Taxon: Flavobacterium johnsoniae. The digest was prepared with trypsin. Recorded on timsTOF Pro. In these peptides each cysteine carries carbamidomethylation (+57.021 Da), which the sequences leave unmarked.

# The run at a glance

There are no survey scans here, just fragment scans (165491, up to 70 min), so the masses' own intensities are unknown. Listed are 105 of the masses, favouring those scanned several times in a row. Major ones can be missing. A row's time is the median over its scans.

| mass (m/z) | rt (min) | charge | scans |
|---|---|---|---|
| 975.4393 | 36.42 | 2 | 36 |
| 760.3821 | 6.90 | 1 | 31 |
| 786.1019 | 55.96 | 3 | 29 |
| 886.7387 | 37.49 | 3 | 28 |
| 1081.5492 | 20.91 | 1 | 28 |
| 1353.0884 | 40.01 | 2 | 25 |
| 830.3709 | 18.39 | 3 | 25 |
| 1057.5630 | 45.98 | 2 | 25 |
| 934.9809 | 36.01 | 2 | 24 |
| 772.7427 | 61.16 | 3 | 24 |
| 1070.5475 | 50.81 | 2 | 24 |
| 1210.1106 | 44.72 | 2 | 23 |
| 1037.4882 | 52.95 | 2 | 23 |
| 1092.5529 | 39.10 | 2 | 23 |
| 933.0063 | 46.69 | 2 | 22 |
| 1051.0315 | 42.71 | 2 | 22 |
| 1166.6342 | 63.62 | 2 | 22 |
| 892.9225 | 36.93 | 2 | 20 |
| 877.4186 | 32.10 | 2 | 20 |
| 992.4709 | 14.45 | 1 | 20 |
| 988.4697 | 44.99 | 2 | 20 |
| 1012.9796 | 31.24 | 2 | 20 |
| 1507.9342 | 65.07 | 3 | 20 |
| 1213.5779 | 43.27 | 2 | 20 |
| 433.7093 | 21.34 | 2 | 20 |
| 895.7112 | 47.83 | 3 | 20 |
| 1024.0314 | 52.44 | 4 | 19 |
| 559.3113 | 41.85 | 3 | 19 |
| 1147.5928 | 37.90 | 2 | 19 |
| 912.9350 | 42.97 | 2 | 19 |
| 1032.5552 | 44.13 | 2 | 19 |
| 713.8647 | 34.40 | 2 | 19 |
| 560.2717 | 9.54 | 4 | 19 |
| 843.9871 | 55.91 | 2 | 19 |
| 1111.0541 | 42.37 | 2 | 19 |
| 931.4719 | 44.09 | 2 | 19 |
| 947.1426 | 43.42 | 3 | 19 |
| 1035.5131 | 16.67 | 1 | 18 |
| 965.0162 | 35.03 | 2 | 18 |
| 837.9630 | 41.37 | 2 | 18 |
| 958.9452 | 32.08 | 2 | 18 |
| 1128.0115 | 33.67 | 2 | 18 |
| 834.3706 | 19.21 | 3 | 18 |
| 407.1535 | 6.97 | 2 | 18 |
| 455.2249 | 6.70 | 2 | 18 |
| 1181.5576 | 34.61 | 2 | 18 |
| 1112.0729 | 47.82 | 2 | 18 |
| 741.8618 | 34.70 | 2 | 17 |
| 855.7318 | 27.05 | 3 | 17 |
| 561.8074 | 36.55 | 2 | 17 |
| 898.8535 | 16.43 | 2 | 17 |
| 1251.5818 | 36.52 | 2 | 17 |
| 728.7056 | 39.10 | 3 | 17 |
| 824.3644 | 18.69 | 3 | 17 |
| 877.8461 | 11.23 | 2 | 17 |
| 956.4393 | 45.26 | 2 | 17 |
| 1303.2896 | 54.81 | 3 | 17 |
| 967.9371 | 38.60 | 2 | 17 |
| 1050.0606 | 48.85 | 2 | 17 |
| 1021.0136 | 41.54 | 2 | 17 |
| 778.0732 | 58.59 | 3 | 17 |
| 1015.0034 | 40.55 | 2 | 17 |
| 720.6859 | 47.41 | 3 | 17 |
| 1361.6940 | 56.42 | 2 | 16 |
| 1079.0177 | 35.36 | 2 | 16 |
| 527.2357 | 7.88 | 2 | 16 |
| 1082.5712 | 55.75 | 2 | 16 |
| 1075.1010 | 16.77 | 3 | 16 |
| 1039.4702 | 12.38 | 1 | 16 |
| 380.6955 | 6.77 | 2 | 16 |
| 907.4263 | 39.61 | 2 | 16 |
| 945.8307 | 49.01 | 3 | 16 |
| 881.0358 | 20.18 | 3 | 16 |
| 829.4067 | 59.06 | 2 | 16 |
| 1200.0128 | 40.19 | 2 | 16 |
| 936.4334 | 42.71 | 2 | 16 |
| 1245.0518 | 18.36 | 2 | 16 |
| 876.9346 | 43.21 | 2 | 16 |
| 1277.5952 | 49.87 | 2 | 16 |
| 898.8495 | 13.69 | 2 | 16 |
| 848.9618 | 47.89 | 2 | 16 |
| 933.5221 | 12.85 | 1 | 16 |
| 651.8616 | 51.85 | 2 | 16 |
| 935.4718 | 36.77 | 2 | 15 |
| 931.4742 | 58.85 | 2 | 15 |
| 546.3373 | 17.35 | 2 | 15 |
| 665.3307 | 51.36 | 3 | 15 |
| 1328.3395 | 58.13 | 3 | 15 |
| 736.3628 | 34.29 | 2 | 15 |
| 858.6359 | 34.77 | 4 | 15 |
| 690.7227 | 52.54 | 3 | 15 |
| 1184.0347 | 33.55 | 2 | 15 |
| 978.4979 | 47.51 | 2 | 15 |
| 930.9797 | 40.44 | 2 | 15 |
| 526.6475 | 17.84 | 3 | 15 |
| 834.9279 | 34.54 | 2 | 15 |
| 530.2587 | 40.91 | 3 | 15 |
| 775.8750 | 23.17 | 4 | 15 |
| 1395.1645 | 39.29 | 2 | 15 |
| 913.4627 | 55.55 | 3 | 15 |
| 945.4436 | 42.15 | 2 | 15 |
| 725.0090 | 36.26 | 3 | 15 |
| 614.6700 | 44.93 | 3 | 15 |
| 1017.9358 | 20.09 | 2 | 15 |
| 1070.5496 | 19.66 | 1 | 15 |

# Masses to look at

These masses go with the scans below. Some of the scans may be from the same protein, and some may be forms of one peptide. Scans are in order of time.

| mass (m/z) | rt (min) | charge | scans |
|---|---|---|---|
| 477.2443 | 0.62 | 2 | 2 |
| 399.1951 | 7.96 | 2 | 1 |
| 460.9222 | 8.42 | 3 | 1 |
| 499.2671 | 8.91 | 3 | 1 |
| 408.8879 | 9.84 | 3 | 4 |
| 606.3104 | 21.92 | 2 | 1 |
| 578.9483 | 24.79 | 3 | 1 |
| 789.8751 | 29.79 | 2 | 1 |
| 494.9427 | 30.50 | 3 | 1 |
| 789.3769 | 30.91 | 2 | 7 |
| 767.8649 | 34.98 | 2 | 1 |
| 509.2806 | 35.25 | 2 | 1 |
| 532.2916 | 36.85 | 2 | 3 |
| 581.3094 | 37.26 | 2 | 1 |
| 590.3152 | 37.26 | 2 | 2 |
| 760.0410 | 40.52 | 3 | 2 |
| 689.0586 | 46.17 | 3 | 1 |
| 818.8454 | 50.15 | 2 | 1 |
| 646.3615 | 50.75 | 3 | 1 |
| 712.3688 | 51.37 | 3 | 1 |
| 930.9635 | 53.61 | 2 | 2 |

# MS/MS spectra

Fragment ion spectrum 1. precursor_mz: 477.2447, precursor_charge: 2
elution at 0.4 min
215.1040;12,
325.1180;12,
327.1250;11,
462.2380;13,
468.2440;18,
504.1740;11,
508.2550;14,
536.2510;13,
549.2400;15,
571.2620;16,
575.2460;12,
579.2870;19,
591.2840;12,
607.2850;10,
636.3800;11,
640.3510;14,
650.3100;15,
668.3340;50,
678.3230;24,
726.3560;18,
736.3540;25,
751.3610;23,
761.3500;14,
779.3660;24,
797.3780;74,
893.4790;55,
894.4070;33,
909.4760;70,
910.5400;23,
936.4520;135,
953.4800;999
Candidate: RESYAATR
Confidence: fairly high, 90%
Also possible: -
Peaks accounted for: 468.2440 [p-H2O++], 508.2550 [a4], 536.2510 [b4], 579.2870 [a5], 607.2850 [b5], 668.3340 [y6], 678.3230 [b6], 761.3500 [b7-H2O], 779.3660 [b7], 797.3780 [y7], 953.4800 [p]

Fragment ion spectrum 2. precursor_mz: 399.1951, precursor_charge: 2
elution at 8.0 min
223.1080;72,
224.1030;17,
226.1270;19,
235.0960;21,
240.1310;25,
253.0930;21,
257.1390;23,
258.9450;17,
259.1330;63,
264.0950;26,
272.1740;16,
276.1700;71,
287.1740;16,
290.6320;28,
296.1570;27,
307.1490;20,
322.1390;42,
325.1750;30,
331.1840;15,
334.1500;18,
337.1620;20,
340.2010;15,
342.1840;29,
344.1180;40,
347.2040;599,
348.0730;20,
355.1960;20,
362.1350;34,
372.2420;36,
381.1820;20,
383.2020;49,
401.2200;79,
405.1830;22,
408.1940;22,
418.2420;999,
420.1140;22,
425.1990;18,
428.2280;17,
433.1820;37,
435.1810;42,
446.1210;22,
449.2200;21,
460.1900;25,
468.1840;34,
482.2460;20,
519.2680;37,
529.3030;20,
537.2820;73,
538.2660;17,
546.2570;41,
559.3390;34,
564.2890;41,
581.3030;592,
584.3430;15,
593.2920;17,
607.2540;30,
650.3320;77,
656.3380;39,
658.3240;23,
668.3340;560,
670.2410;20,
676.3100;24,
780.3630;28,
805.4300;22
Candidate: ESYAATR
Confidence: high, 99%
Also possible: -
Peaks accounted for: 276.1700 [y2], 322.1390 [SYA internal], 347.2040 [y3], 362.1350 [b3-H2O], 401.2200 [y4-NH3], 418.2420 [y4], 581.3030 [y5], 650.3320 [y6-H2O], 668.3340 [y6]

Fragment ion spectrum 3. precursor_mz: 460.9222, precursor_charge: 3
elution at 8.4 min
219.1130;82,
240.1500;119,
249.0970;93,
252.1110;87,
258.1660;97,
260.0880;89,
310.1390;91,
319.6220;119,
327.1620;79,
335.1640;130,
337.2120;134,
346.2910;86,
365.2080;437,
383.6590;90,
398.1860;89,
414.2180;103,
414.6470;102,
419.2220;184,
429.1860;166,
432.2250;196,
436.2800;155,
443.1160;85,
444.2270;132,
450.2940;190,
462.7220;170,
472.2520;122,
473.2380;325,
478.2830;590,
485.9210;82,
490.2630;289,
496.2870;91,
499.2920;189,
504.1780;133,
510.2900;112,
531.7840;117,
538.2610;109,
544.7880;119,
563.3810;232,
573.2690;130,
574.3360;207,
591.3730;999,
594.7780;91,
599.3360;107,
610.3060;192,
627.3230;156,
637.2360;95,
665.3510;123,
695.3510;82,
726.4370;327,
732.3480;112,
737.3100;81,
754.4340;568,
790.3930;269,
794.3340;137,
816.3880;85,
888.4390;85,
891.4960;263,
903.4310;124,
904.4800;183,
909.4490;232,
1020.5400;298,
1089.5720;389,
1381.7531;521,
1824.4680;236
Candidate: RHAILYHQSQK
Confidence: high, 99%
Also possible: -
Peaks accounted for: 337.2120 [a3], 365.2080 [b3], 429.1860 [YHQ internal], 450.2940 [a4], 472.2520 [y4-H2O], 473.2380 [y4-NH3], 478.2830 [b4], 490.2630 [y4], 510.2900 [b8++], 544.7880 [b9-H2O++], 563.3810 [a5], 574.3360 [b5-NH3], 591.3730 [b5], 610.3060 [y5-NH3], 627.3230 [y5], 754.4340 [b6], 790.3930 [y6], 891.4960 [b7], 1089.5720 [b9-NH3]

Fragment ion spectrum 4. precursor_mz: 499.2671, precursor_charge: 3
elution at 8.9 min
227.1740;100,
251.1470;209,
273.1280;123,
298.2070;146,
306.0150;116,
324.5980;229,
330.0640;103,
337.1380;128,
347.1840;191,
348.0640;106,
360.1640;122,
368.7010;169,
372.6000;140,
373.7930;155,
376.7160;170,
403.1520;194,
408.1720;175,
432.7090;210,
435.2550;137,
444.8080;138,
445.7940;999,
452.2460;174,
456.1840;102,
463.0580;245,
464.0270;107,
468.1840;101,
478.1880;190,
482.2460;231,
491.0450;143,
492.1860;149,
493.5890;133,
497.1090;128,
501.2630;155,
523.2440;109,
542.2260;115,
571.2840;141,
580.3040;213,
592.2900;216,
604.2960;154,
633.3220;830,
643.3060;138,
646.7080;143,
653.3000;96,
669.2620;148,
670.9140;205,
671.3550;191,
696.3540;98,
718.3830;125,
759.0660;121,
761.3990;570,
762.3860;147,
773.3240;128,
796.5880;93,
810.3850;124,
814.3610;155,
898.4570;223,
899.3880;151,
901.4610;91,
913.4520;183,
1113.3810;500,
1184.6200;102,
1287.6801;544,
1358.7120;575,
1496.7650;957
Candidate: HAILYHQSQKDR
Confidence: fairly high, 90%
Also possible: -
Peaks accounted for: 493.5890 [p-NH3+++], 633.3220 [y5], 671.3550 [y11-NH3++], 761.3990 [y6], 898.4570 [y7], 1287.6801 [y10], 1358.7120 [y11]

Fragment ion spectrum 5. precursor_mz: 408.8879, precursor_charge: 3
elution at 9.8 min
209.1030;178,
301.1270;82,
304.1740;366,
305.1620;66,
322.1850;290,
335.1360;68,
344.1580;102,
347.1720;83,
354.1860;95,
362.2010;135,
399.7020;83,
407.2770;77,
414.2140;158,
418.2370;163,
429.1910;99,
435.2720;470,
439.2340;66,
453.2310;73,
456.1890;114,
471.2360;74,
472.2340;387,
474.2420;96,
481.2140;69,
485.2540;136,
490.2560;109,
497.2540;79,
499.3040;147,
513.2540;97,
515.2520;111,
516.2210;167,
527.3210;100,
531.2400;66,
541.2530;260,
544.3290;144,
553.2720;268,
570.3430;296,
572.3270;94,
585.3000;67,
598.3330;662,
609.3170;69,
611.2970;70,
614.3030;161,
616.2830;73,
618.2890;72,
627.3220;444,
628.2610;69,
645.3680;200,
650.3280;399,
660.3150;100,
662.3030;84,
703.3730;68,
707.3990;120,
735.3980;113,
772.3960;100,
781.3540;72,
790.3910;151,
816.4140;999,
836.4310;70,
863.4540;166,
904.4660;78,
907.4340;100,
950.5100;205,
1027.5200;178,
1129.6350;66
Compared with scan 3, this peptide measures about 156.10 Da lighter. The peaks in common include scan 3's y4, y5 and y6. Moved by the same mass: that scan's b3 to 209.1030 (b2 here), b4 to 322.1850 (b3 here), b5 to 435.2720 (b4 here), b6 to 598.3330 (b5 here), b7 to 735.3980 (b6 here).
Candidate: HAILYHQSQK
Confidence: high, 99%
Also possible: -
Peaks accounted for: 209.1030 [b2], 304.1740 [b3-H2O], 305.1620 [y5-H2O++], 322.1850 [b3], 344.1580 [QSQ internal], 362.2010 [y3], 407.2770 [a4], 414.2140 [LYH internal], 429.1910 [YHQ internal], 435.2720 [b4], 481.2140 [HQSQ internal], 490.2560 [y4], 516.2210 [YHQS internal], 570.3430 [a5], 598.3330 [b5], 609.3170 [y5-H2O], 627.3220 [y5], 707.3990 [a6], 735.3980 [b6], 790.3910 [y6], 863.4540 [b7]

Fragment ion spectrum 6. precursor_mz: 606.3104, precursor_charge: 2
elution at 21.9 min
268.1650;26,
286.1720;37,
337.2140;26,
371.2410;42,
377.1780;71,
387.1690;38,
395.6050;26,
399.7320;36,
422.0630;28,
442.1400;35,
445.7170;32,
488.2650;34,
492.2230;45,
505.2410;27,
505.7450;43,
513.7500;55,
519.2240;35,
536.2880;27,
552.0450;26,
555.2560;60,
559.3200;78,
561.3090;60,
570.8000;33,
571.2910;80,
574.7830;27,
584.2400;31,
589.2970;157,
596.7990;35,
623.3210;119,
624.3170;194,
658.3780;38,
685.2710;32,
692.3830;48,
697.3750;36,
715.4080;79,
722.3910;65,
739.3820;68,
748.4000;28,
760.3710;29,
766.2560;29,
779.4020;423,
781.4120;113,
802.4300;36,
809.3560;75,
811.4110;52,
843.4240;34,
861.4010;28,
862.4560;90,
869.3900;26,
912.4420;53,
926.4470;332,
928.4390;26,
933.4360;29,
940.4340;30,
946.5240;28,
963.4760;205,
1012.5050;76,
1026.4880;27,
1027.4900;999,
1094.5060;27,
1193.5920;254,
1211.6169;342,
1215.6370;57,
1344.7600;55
Candidate: AITM(+15.99)GVSTIM(+15.99)R
Confidence: high, 99%
Also possible: -
Peaks accounted for: 268.1650 [b3-H2O], 286.1720 [b3], 371.2410 [y3-CH4SO], 505.2410 [y9-H2O++], 505.7450 [y9-NH3++], 536.2880 [y4], 559.3200 [y5-CH4SO], 561.3090 [a6], 570.8000 [y10++], 571.2910 [b6-H2O], 589.2970 [b6], 623.3210 [y5], 715.4080 [y7-CH4SO], 722.3910 [y6], 779.4020 [y7], 926.4470 [y8], 1027.4900 [y9], 1211.6169 [p]

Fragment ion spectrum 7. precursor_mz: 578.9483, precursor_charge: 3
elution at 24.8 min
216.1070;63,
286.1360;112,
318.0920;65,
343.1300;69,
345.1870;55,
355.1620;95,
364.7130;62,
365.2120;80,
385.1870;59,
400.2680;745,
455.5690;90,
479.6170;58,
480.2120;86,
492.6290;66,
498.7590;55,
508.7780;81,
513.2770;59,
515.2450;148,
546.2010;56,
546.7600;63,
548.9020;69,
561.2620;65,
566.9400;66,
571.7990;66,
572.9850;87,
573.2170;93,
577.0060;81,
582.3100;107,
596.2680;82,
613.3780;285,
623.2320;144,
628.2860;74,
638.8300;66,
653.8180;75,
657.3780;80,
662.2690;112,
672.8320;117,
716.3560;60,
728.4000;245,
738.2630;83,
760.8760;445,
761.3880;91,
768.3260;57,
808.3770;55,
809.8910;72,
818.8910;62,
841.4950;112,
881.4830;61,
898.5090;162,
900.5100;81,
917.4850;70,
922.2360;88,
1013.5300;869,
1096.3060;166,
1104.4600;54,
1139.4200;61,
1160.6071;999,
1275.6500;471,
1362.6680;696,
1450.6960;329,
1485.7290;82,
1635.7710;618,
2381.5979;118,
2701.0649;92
Candidate: VDASSDFN(+0.98)GIDNVPKR
Confidence: high, 99%
Also possible: -
Peaks accounted for: 286.1360 [b3], 355.1620 [b4-H2O], 364.7130 [y6++], 400.2680 [y3], 498.7590 [y9-NH3++], 571.7990 [y10-H2O++], 613.3780 [y5], 672.8320 [y12-H2O++], 716.3560 [y13-H2O++], 728.4000 [y6], 760.8760 [y14++], 841.4950 [y7], 881.4830 [y8-NH3], 898.5090 [y8], 1013.5300 [y9], 1104.4600 [b11-H2O], 1160.6071 [y10], 1275.6500 [y11], 1362.6680 [y12], 1635.7710 [y15]

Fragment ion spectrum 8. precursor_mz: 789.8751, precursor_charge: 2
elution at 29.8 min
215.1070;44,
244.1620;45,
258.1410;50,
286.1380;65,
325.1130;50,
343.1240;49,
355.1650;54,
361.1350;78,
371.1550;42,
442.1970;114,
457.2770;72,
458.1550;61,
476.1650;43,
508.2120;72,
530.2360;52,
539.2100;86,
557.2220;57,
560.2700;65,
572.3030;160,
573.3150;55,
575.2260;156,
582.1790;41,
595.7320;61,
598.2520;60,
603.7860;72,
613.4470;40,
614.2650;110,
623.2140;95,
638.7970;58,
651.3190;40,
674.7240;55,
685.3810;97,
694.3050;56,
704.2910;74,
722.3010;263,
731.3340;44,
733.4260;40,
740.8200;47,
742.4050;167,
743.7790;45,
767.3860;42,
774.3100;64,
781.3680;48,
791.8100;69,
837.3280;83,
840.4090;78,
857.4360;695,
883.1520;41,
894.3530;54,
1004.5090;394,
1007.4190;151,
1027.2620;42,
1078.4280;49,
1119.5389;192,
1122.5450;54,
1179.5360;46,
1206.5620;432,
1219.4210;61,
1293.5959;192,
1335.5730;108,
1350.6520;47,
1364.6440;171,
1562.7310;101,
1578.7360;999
Compared with scan 7, the neutral mass is about 156.09 Da lighter. The peaks in common include that scan's b3. Moved by the same mass: scan 7's y6 to 572.3030 (y5 here), y8 to 742.4050 (y7 here), y9 to 857.4360 (y8 here), y10 to 1004.5090 (y9 here), y11 to 1119.5389 (y10 here).
Candidate: VDASSDFN(+0.98)GIDNVPK
Confidence: high, 99%
Also possible: -
Peaks accounted for: 244.1620 [y2], 258.1410 [a3], 286.1380 [b3], 355.1650 [b4-H2O], 361.1350 [DASS internal], 442.1970 [b5-H2O], 457.2770 [y4], 557.2220 [b6-H2O], 560.2700 [y10++], 572.3030 [y5], 575.2260 [b6], 603.7860 [y11++], 638.7970 [y12-NH3++], 685.3810 [y6], 694.3050 [a7], 704.2910 [b7-H2O], 722.3010 [b7], 731.3340 [y14-H2O++], 742.4050 [y7], 781.3680 [p-NH3++], 837.3280 [b8], 840.4090 [y8-NH3], 857.4360 [y8], 894.3530 [b9], 1004.5090 [y9], 1007.4190 [b10], 1119.5389 [y10], 1206.5620 [y11], 1293.5959 [y12], 1335.5730 [b13], 1364.6440 [y13], 1578.7360 [p]

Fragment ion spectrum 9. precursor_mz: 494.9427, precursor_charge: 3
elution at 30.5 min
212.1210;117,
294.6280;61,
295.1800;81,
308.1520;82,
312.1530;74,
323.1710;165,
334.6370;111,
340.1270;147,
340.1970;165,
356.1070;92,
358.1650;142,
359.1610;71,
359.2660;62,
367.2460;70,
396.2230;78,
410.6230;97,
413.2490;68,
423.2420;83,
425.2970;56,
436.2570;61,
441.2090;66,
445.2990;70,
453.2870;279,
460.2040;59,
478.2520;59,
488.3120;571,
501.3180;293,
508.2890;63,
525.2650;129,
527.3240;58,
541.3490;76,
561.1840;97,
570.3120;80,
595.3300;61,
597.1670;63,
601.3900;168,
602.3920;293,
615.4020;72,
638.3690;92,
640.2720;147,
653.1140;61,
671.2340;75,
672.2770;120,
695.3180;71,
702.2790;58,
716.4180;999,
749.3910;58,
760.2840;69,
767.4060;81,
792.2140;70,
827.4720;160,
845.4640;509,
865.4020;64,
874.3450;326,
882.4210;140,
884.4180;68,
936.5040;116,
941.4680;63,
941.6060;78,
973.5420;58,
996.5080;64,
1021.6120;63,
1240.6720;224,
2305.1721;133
Candidate: KNPLGQEDIEIVK
Confidence: high, 99%
Also possible: -
Peaks accounted for: 323.1710 [b3-NH3], 340.1970 [b3], 359.2660 [y3], 396.2230 [PLGQ internal], 423.2420 [y7++], 436.2570 [b4-NH3], 453.2870 [b4], 478.2520 [y8-H2O++], 488.3120 [y4], 525.2650 [PLGQE internal], 601.3900 [y5], 638.3690 [b6], 716.4180 [y6], 749.3910 [b7-H2O], 767.4060 [b7], 845.4640 [y7], 865.4020 [b8-NH3], 882.4210 [b8], 1240.6720 [y11]

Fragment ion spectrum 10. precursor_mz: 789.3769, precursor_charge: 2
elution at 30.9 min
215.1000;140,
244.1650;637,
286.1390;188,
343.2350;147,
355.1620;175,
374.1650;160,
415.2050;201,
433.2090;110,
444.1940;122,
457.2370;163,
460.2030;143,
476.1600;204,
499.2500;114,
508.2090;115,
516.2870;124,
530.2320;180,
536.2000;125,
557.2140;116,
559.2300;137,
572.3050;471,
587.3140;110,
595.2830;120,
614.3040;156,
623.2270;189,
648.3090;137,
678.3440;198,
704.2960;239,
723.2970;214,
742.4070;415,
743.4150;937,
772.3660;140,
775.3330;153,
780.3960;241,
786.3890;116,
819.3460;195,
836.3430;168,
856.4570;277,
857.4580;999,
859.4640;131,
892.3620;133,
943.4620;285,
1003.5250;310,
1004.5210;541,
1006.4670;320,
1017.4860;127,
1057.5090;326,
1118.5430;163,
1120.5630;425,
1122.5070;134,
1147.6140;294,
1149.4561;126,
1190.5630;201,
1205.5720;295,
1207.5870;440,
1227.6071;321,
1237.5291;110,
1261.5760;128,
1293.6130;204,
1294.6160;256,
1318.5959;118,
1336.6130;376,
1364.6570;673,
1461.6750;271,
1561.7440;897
Compared with scan 8, the neutral mass is about 1.00 Da lighter. The peaks in common include that scan's b3, y2, y5 and y7. Shifted by that mass: scan 8's b8 to 836.3430, y8 to 856.4570, y9 to 1003.5250, y10 to 1118.5430, y11 to 1205.5720.
Candidate: VDASSDFNGIDNVPK
Confidence: high, 99%
Also possible: -
Peaks accounted for: 215.1000 [b2], 244.1650 [y2], 286.1390 [b3], 343.2350 [y3], 355.1620 [b4-H2O], 460.2030 [b5], 557.2140 [b6-H2O], 572.3050 [y5], 704.2960 [b7-H2O], 742.4070 [y7], 836.3430 [b8], 856.4570 [y8], 1003.5250 [y9], 1006.4670 [b10], 1118.5430 [y10], 1205.5720 [y11], 1461.6750 [y14-NH3]

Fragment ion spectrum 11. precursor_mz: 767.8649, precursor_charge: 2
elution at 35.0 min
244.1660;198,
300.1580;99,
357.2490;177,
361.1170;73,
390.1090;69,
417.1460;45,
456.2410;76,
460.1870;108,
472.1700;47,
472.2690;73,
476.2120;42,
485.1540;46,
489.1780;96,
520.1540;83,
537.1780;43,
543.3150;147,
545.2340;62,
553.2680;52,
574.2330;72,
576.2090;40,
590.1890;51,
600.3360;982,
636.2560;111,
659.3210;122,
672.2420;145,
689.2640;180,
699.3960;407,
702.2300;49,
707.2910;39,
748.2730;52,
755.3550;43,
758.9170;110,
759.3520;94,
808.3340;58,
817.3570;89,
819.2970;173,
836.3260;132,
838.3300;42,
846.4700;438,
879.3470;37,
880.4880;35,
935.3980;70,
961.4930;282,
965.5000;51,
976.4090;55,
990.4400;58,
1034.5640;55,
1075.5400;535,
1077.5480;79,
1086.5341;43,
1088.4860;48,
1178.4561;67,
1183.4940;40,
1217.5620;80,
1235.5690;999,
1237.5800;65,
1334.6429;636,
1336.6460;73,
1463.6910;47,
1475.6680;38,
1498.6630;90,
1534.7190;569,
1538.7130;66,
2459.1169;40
Candidate: AEVCNDFVGADLPK
Confidence: high, 99%
Also possible: -
Peaks accounted for: 244.1660 [y2], 300.1580 [b3], 357.2490 [y3], 390.1090 [CND internal], 460.1870 [b4], 472.2690 [y4], 476.2120 [NDFV internal], 489.1780 [VCND internal], 537.1780 [CNDF internal], 543.3150 [y5], 574.2330 [b5], 600.3360 [y6], 659.3210 [y12-NH3++], 672.2420 [b6-NH3], 689.2640 [b6], 699.3960 [y7], 759.3520 [p-NH3++], 808.3340 [a7], 819.2970 [b7-NH3], 836.3260 [b7], 846.4700 [y8], 935.3980 [b8], 961.4930 [y9], 1075.5400 [y10], 1178.4561 [b11], 1217.5620 [y11-H2O], 1235.5690 [y11], 1334.6429 [y12], 1463.6910 [y13], 1534.7190 [p]

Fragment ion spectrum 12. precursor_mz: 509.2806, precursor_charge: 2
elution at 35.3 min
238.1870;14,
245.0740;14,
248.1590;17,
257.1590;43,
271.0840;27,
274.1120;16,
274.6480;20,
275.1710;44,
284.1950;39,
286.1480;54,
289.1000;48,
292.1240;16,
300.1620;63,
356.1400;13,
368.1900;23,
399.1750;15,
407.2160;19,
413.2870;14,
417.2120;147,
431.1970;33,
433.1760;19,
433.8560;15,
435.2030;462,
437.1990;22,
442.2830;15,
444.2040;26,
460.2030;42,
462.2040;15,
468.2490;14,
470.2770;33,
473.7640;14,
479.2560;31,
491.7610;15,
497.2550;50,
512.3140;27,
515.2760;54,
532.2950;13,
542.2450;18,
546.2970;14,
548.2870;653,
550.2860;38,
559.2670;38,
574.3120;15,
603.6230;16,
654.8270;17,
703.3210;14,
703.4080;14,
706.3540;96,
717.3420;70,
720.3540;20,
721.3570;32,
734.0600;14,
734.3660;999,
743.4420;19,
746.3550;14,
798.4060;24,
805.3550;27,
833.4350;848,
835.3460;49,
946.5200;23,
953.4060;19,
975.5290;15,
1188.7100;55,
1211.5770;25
Candidate: AIVWLCQK
Confidence: high, 99%
Also possible: -
Peaks accounted for: 257.1590 [y2-H2O], 274.6480 [y4++], 275.1710 [y2], 284.1950 [b3], 435.2030 [y3], 442.2830 [a4], 460.2030 [WLC internal], 470.2770 [b4], 473.7640 [y7++], 548.2870 [y4], 559.2670 [VWLC internal], 717.3420 [y5-NH3], 734.3660 [y5], 833.4350 [y6], 946.5200 [y7]

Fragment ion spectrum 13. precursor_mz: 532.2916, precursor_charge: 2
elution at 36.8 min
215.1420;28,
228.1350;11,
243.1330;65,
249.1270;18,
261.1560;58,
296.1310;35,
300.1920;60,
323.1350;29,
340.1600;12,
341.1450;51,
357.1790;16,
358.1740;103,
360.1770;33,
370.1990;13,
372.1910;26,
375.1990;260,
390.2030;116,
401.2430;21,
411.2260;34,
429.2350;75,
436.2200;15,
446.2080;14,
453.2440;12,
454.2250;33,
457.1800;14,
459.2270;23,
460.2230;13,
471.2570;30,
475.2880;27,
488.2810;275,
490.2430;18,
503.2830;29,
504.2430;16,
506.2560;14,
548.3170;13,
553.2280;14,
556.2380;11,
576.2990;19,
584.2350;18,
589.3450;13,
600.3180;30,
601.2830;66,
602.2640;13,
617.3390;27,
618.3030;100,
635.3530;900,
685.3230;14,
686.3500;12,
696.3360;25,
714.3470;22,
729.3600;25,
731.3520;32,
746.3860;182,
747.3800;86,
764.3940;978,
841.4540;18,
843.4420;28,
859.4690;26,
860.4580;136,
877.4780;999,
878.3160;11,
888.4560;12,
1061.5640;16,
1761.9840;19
Candidate: SVIEFLNNK
Confidence: high, 99%
Also possible: -
Peaks accounted for: 228.1350 [LN internal], 243.1330 [IE internal], 261.1560 [y2], 300.1920 [b3], 358.1740 [y3-NH3], 372.1910 [IEF-H2O internal], 375.1990 [y3], 390.2030 [IEF internal], 401.2430 [a4], 411.2260 [b4-H2O], 429.2350 [b4], 471.2570 [y4-NH3], 488.2810 [y4], 503.2830 [IEFL internal], 504.2430 [EFLN internal], 576.2990 [b5], 635.3530 [y5], 746.3860 [y6-H2O], 764.3940 [y6], 859.4690 [y7-H2O], 860.4580 [y7-NH3], 877.4780 [y7]

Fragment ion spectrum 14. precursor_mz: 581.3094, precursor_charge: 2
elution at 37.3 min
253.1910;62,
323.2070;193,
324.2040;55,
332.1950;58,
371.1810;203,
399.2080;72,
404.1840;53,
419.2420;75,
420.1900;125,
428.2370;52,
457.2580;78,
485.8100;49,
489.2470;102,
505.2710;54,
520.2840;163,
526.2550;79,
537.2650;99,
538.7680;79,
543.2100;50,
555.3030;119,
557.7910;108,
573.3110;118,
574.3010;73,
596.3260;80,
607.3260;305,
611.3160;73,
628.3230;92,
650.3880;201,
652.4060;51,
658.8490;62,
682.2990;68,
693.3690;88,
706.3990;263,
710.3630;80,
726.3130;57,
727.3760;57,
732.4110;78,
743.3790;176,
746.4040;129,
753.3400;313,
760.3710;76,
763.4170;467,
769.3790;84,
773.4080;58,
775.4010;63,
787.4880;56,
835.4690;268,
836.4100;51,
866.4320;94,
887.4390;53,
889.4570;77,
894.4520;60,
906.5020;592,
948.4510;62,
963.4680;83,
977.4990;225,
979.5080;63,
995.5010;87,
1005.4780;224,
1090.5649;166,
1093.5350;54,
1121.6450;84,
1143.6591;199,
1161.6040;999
Candidate: AIT(-18.01)MGVSTIMR
Confidence: fairly high, 90%
Also possible: -
Peaks accounted for: 399.2080 [b4], 419.2420 [y3], 489.2470 [y9++], 520.2840 [y4], 555.3030 [b6], 607.3260 [y5], 706.3990 [y6], 743.3790 [b8], 763.4170 [y7], 894.4520 [y8], 977.4990 [y9], 1090.5649 [y10]

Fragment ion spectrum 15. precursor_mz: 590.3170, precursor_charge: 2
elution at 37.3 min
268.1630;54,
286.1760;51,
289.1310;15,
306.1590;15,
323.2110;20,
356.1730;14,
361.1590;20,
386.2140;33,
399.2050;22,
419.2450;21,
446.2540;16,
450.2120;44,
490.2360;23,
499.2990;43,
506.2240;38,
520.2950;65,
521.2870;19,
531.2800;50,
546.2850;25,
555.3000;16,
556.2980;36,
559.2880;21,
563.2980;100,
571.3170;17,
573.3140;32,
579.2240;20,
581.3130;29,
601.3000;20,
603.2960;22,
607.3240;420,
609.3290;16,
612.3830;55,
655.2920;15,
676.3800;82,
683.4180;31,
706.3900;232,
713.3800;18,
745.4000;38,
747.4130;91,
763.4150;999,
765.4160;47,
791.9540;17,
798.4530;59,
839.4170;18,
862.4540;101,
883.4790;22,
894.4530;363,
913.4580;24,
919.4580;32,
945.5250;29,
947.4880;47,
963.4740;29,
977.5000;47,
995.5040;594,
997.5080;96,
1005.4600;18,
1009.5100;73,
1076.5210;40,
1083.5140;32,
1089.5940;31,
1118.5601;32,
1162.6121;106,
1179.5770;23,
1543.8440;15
Against scan 14, this peptide measures about 18.02 Da heavier. Recurring here: that scan's y3, y4, y5, y6, y7 and y8. Moved by the same mass: scan 14's b6 to 573.3140, y9 to 995.5040.
Candidate: AITMGVSTIMR
Confidence: high, 99%
Also possible: -
Peaks accounted for: 268.1630 [b3-H2O], 286.1760 [b3], 289.1310 [y2-NH3], 306.1590 [y2], 399.2050 [b4-H2O], 419.2450 [y3], 520.2950 [y4], 546.2850 [y10-NH3++], 555.3000 [b6-H2O], 573.3140 [b6], 581.3130 [p-H2O++], 607.3240 [y5], 706.3900 [y6], 745.4000 [y7-H2O], 763.4150 [y7], 894.4530 [y8], 977.5000 [y9-H2O], 995.5040 [y9]
Likely also present: ATFDALLQM(+15.99)R (2+, m/z 591.30): 450.2120 [y3], 506.2240 [b5], 563.2980 [y4], 676.3800 [y5], 1009.5100 [y8]

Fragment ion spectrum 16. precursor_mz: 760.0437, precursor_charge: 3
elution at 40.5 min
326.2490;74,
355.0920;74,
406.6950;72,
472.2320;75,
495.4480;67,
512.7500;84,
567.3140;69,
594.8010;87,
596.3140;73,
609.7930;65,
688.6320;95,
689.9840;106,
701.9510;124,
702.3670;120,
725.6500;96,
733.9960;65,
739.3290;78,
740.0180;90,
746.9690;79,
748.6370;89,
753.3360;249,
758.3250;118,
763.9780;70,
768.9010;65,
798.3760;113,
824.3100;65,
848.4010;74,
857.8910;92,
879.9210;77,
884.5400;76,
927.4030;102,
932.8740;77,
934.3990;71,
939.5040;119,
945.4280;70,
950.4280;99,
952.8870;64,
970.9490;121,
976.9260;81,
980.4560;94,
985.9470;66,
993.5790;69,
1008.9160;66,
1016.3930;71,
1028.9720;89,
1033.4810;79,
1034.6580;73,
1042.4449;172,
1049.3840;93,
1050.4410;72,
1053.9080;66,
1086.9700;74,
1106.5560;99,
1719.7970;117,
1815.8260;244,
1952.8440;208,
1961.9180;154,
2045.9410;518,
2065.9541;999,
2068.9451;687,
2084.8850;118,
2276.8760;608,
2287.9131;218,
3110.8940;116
Candidate: VILFSPHPDDDVISM(+15.99)GGTFSK
Confidence: low, 60%
Also possible: none of these (low, 40%)
Peaks accounted for: 326.2490 [b3], 472.2320 [y9++], 512.7500 [y10-H2O++], 596.3140 [y6], 609.7930 [b11-H2O++], 976.9260 [y18++], 1033.4810 [y19++], 1952.8440 [y18], 2065.9541 [y19]

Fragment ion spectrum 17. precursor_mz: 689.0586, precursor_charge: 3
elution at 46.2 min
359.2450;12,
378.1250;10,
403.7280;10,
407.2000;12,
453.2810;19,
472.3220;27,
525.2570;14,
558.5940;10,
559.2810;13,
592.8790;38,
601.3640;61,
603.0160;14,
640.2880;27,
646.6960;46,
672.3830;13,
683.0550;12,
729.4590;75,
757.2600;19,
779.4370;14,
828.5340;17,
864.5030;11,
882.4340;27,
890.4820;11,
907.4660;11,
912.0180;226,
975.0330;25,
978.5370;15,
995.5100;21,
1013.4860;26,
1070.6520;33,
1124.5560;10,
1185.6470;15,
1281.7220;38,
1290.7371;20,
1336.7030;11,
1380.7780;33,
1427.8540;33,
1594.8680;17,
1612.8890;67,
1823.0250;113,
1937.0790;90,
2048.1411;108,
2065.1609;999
Against scan 9, the neutral mass is about 582.35 Da heavier. Recurring here: scan 9's b4 and b8. Shifted by that mass: that scan's y4 to 1070.6520 (y9 here), y11 to 1823.0250 (y16 here).
Candidate: KNPLGQEDIEIVKEIIAR
Confidence: high, 99%
Also possible: -
Peaks accounted for: 359.2450 [y3], 453.2810 [b4], 472.3220 [y4], 601.3640 [y5], 640.2880 [PLGQED internal], 683.0550 [p-H2O+++], 729.4590 [y6], 828.5340 [y7], 882.4340 [b8], 912.0180 [y16++], 995.5100 [b9], 1070.6520 [y9], 1124.5560 [b10], 1281.7220 [y11-NH3], 1336.7030 [b12], 1594.8680 [y14-H2O], 1612.8890 [y14], 1823.0250 [y16], 1937.0790 [y17], 2065.1609 [p]

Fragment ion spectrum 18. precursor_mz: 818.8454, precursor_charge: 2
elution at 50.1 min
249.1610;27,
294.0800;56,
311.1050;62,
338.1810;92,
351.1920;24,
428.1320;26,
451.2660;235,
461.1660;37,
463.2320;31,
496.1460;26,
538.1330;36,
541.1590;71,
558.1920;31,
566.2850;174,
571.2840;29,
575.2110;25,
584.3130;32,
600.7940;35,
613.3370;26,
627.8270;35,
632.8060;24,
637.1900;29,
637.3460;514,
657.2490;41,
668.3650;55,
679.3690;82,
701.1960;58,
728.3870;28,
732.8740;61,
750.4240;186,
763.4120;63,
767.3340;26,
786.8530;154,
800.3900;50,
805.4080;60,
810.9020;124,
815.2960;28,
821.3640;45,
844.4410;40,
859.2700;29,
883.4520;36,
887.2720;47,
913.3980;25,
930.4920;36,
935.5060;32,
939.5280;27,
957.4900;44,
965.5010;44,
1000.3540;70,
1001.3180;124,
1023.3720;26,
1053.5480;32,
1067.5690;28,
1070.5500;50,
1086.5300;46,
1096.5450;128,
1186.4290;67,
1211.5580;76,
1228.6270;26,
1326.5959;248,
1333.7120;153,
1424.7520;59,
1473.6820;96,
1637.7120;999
Candidate: YM(+15.99)DDCWLWLYR
Confidence: high, 99%
Also possible: -
Peaks accounted for: 311.1050 [b2], 338.1810 [y2], 451.2660 [y3], 463.2320 [WLY internal], 541.1590 [b4], 637.1900 [b5-CH4SO], 637.3460 [y4], 701.1960 [b5], 750.4240 [y5], 786.8530 [p-CH4SO++], 859.2700 [a6], 887.2720 [b6], 1000.3540 [b7], 1096.5450 [y7], 1186.4290 [b8], 1211.5580 [y8], 1326.5959 [y9]

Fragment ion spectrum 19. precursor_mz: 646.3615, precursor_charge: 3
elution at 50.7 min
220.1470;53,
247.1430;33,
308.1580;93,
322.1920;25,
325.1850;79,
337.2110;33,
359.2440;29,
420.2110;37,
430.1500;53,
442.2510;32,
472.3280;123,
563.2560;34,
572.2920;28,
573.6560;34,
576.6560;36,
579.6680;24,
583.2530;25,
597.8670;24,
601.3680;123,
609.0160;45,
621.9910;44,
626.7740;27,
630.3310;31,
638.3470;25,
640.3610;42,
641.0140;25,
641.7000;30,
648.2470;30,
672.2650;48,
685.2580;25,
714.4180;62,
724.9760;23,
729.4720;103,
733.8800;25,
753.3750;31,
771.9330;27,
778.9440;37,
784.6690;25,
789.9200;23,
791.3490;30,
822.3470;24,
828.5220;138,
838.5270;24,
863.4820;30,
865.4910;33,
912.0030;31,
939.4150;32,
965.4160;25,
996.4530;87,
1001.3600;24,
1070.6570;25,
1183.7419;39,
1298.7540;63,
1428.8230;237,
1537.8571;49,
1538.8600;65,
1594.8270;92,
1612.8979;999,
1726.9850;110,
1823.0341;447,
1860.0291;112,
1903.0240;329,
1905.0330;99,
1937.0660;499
Relative to scan 17, the neutral mass is about 128.09 Da lighter. Recurring here: scan 17's y4, y5, y6, y7, y9, y14, y16 and y16++. Moved by the same mass: that scan's b4 to 325.1850 (b3 here), b10 to 996.4530 (b9 here).
Candidate: NPLGQEDIEIVKEIIAR
Confidence: high, 99%
Also possible: -
Peaks accounted for: 308.1580 [b3-NH3], 325.1850 [b3], 359.2440 [y3], 472.3280 [y4], 601.3680 [y5], 640.3610 [p-H2O+++], 714.4180 [y12++], 729.4720 [y6], 789.9200 [b14++], 828.5220 [y7], 863.4820 [y15++], 912.0030 [y16++], 996.4530 [b9], 1070.6570 [y9], 1183.7419 [y10], 1298.7540 [y11], 1537.8571 [y13-H2O], 1538.8600 [y13-NH3], 1612.8979 [y14], 1823.0341 [y16], 1937.0660 [p]

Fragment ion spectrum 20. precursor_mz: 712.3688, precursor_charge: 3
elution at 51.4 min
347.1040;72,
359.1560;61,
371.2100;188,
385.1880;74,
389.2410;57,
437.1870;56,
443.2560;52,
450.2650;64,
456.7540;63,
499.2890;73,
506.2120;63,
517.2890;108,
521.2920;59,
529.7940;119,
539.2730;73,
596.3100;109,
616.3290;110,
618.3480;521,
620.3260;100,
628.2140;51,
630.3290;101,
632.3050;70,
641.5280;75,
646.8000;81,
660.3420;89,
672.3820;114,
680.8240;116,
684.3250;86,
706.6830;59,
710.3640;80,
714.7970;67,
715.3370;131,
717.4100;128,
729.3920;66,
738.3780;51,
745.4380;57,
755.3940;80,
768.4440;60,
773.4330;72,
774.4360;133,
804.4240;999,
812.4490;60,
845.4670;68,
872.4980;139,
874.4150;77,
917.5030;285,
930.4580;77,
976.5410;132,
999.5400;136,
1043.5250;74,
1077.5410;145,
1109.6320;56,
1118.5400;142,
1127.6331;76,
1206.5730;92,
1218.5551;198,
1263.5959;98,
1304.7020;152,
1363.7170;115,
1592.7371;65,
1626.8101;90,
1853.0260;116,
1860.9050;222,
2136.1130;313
Candidate: FKTPWLVGECIWTQELK
Confidence: high, 99%
Also possible: -
Peaks accounted for: 359.1560 [TQE internal], 385.1880 [TPW internal], 389.2410 [y3], 456.7540 [b8-NH3++], 499.2890 [y4-H2O], 517.2890 [y4], 529.7940 [b9++], 539.2730 [y8++], 618.3480 [y5], 632.3050 [y10++], 660.3420 [b5], 706.6830 [p-NH3+++], 738.3780 [y12++], 745.4380 [a6], 773.4330 [b6], 804.4240 [y6], 872.4980 [b7], 917.5030 [y7], 930.4580 [y15++], 1077.5410 [y8], 1206.5730 [y9], 1263.5959 [y10]

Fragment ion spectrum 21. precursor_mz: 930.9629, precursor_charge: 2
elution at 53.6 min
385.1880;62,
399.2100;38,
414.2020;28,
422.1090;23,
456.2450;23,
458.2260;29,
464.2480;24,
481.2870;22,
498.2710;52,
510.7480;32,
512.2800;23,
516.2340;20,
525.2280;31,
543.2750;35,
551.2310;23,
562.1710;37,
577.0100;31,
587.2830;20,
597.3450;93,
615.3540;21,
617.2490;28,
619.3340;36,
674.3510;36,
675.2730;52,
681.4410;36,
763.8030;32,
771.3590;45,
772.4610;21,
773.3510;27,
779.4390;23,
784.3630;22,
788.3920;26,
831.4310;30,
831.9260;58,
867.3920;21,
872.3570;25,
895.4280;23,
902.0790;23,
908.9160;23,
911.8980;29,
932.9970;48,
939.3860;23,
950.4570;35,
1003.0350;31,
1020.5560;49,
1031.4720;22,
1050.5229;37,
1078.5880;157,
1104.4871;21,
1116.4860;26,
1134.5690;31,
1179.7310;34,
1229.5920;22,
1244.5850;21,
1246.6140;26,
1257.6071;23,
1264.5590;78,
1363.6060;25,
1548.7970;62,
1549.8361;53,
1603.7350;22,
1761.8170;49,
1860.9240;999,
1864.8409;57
Candidate: TPWLVGECIWTEELK
Confidence: fairly high, 90%
Also possible: -
Peaks accounted for: 385.1880 [b3], 498.2710 [b4], 597.3450 [b5], 619.3340 [y5], 788.3920 [y6-NH3], 831.9260 [y13++], 1860.9240 [p]

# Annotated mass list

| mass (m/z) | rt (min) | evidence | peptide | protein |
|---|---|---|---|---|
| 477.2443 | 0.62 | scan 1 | RESYAATR | nagB |
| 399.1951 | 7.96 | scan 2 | ESYAATR | nagB |
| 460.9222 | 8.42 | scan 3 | RHAILYHQSQK | nagB |
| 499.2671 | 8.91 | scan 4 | HAILYHQSQKDR | nagB |
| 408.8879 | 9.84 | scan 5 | HAILYHQSQK | nagB |
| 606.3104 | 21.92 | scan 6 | AITM(+15.99)GVSTIM(+15.99)R | nagB |
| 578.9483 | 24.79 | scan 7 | VDASSDFN(+0.98)GIDNVPKR | nagB |
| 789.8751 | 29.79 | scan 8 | VDASSDFN(+0.98)GIDNVPK | nagB |
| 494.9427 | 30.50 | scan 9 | KNPLGQEDIEIVK | nagB |
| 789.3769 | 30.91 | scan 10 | VDASSDFNGIDNVPK | nagB |
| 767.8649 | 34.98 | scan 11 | AEVCNDFVGADLPK | nagB |
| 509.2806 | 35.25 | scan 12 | AIVWLCQK | nagB |
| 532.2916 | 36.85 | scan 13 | SVIEFLNNK | nagB |
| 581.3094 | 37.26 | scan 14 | AIT(-18.01)MGVSTIMR | nagB |
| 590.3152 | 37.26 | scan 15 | AITMGVSTIMR | nagB |
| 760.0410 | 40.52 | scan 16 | VILFSPHPDDDVISM(+15.99)GGTFSK (uncertain) | nagB, if the peptide is right |
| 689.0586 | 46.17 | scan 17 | KNPLGQEDIEIVKEIIAR | nagB |
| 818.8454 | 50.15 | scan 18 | YM(+15.99)DDCWLWLYR | nagB |
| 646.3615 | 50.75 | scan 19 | NPLGQEDIEIVKEIIAR | nagB |
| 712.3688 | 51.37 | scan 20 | FKTPWLVGECIWTQELK | nagB |
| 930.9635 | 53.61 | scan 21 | TPWLVGECIWTEELK | nagB (or a close relative) |

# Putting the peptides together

- Scans 1, 2, 3, 4, 5, 6, 7, 8, 9, 10, 11, 12, 13, 14, 15, 17, 18, 19, 20 and 21: 17 peptides of Glucosamine-6-phosphate deaminase (nagB, A0A1M5IBR7). These scans cover residues 219-245, 300-316, 319-326, 444-457, 463-471, 491-498, 522-539, 577-587 and 613-625 of its 670 residues. 1 of the peptides could also come from a close relative. Scan 16 may belong here too.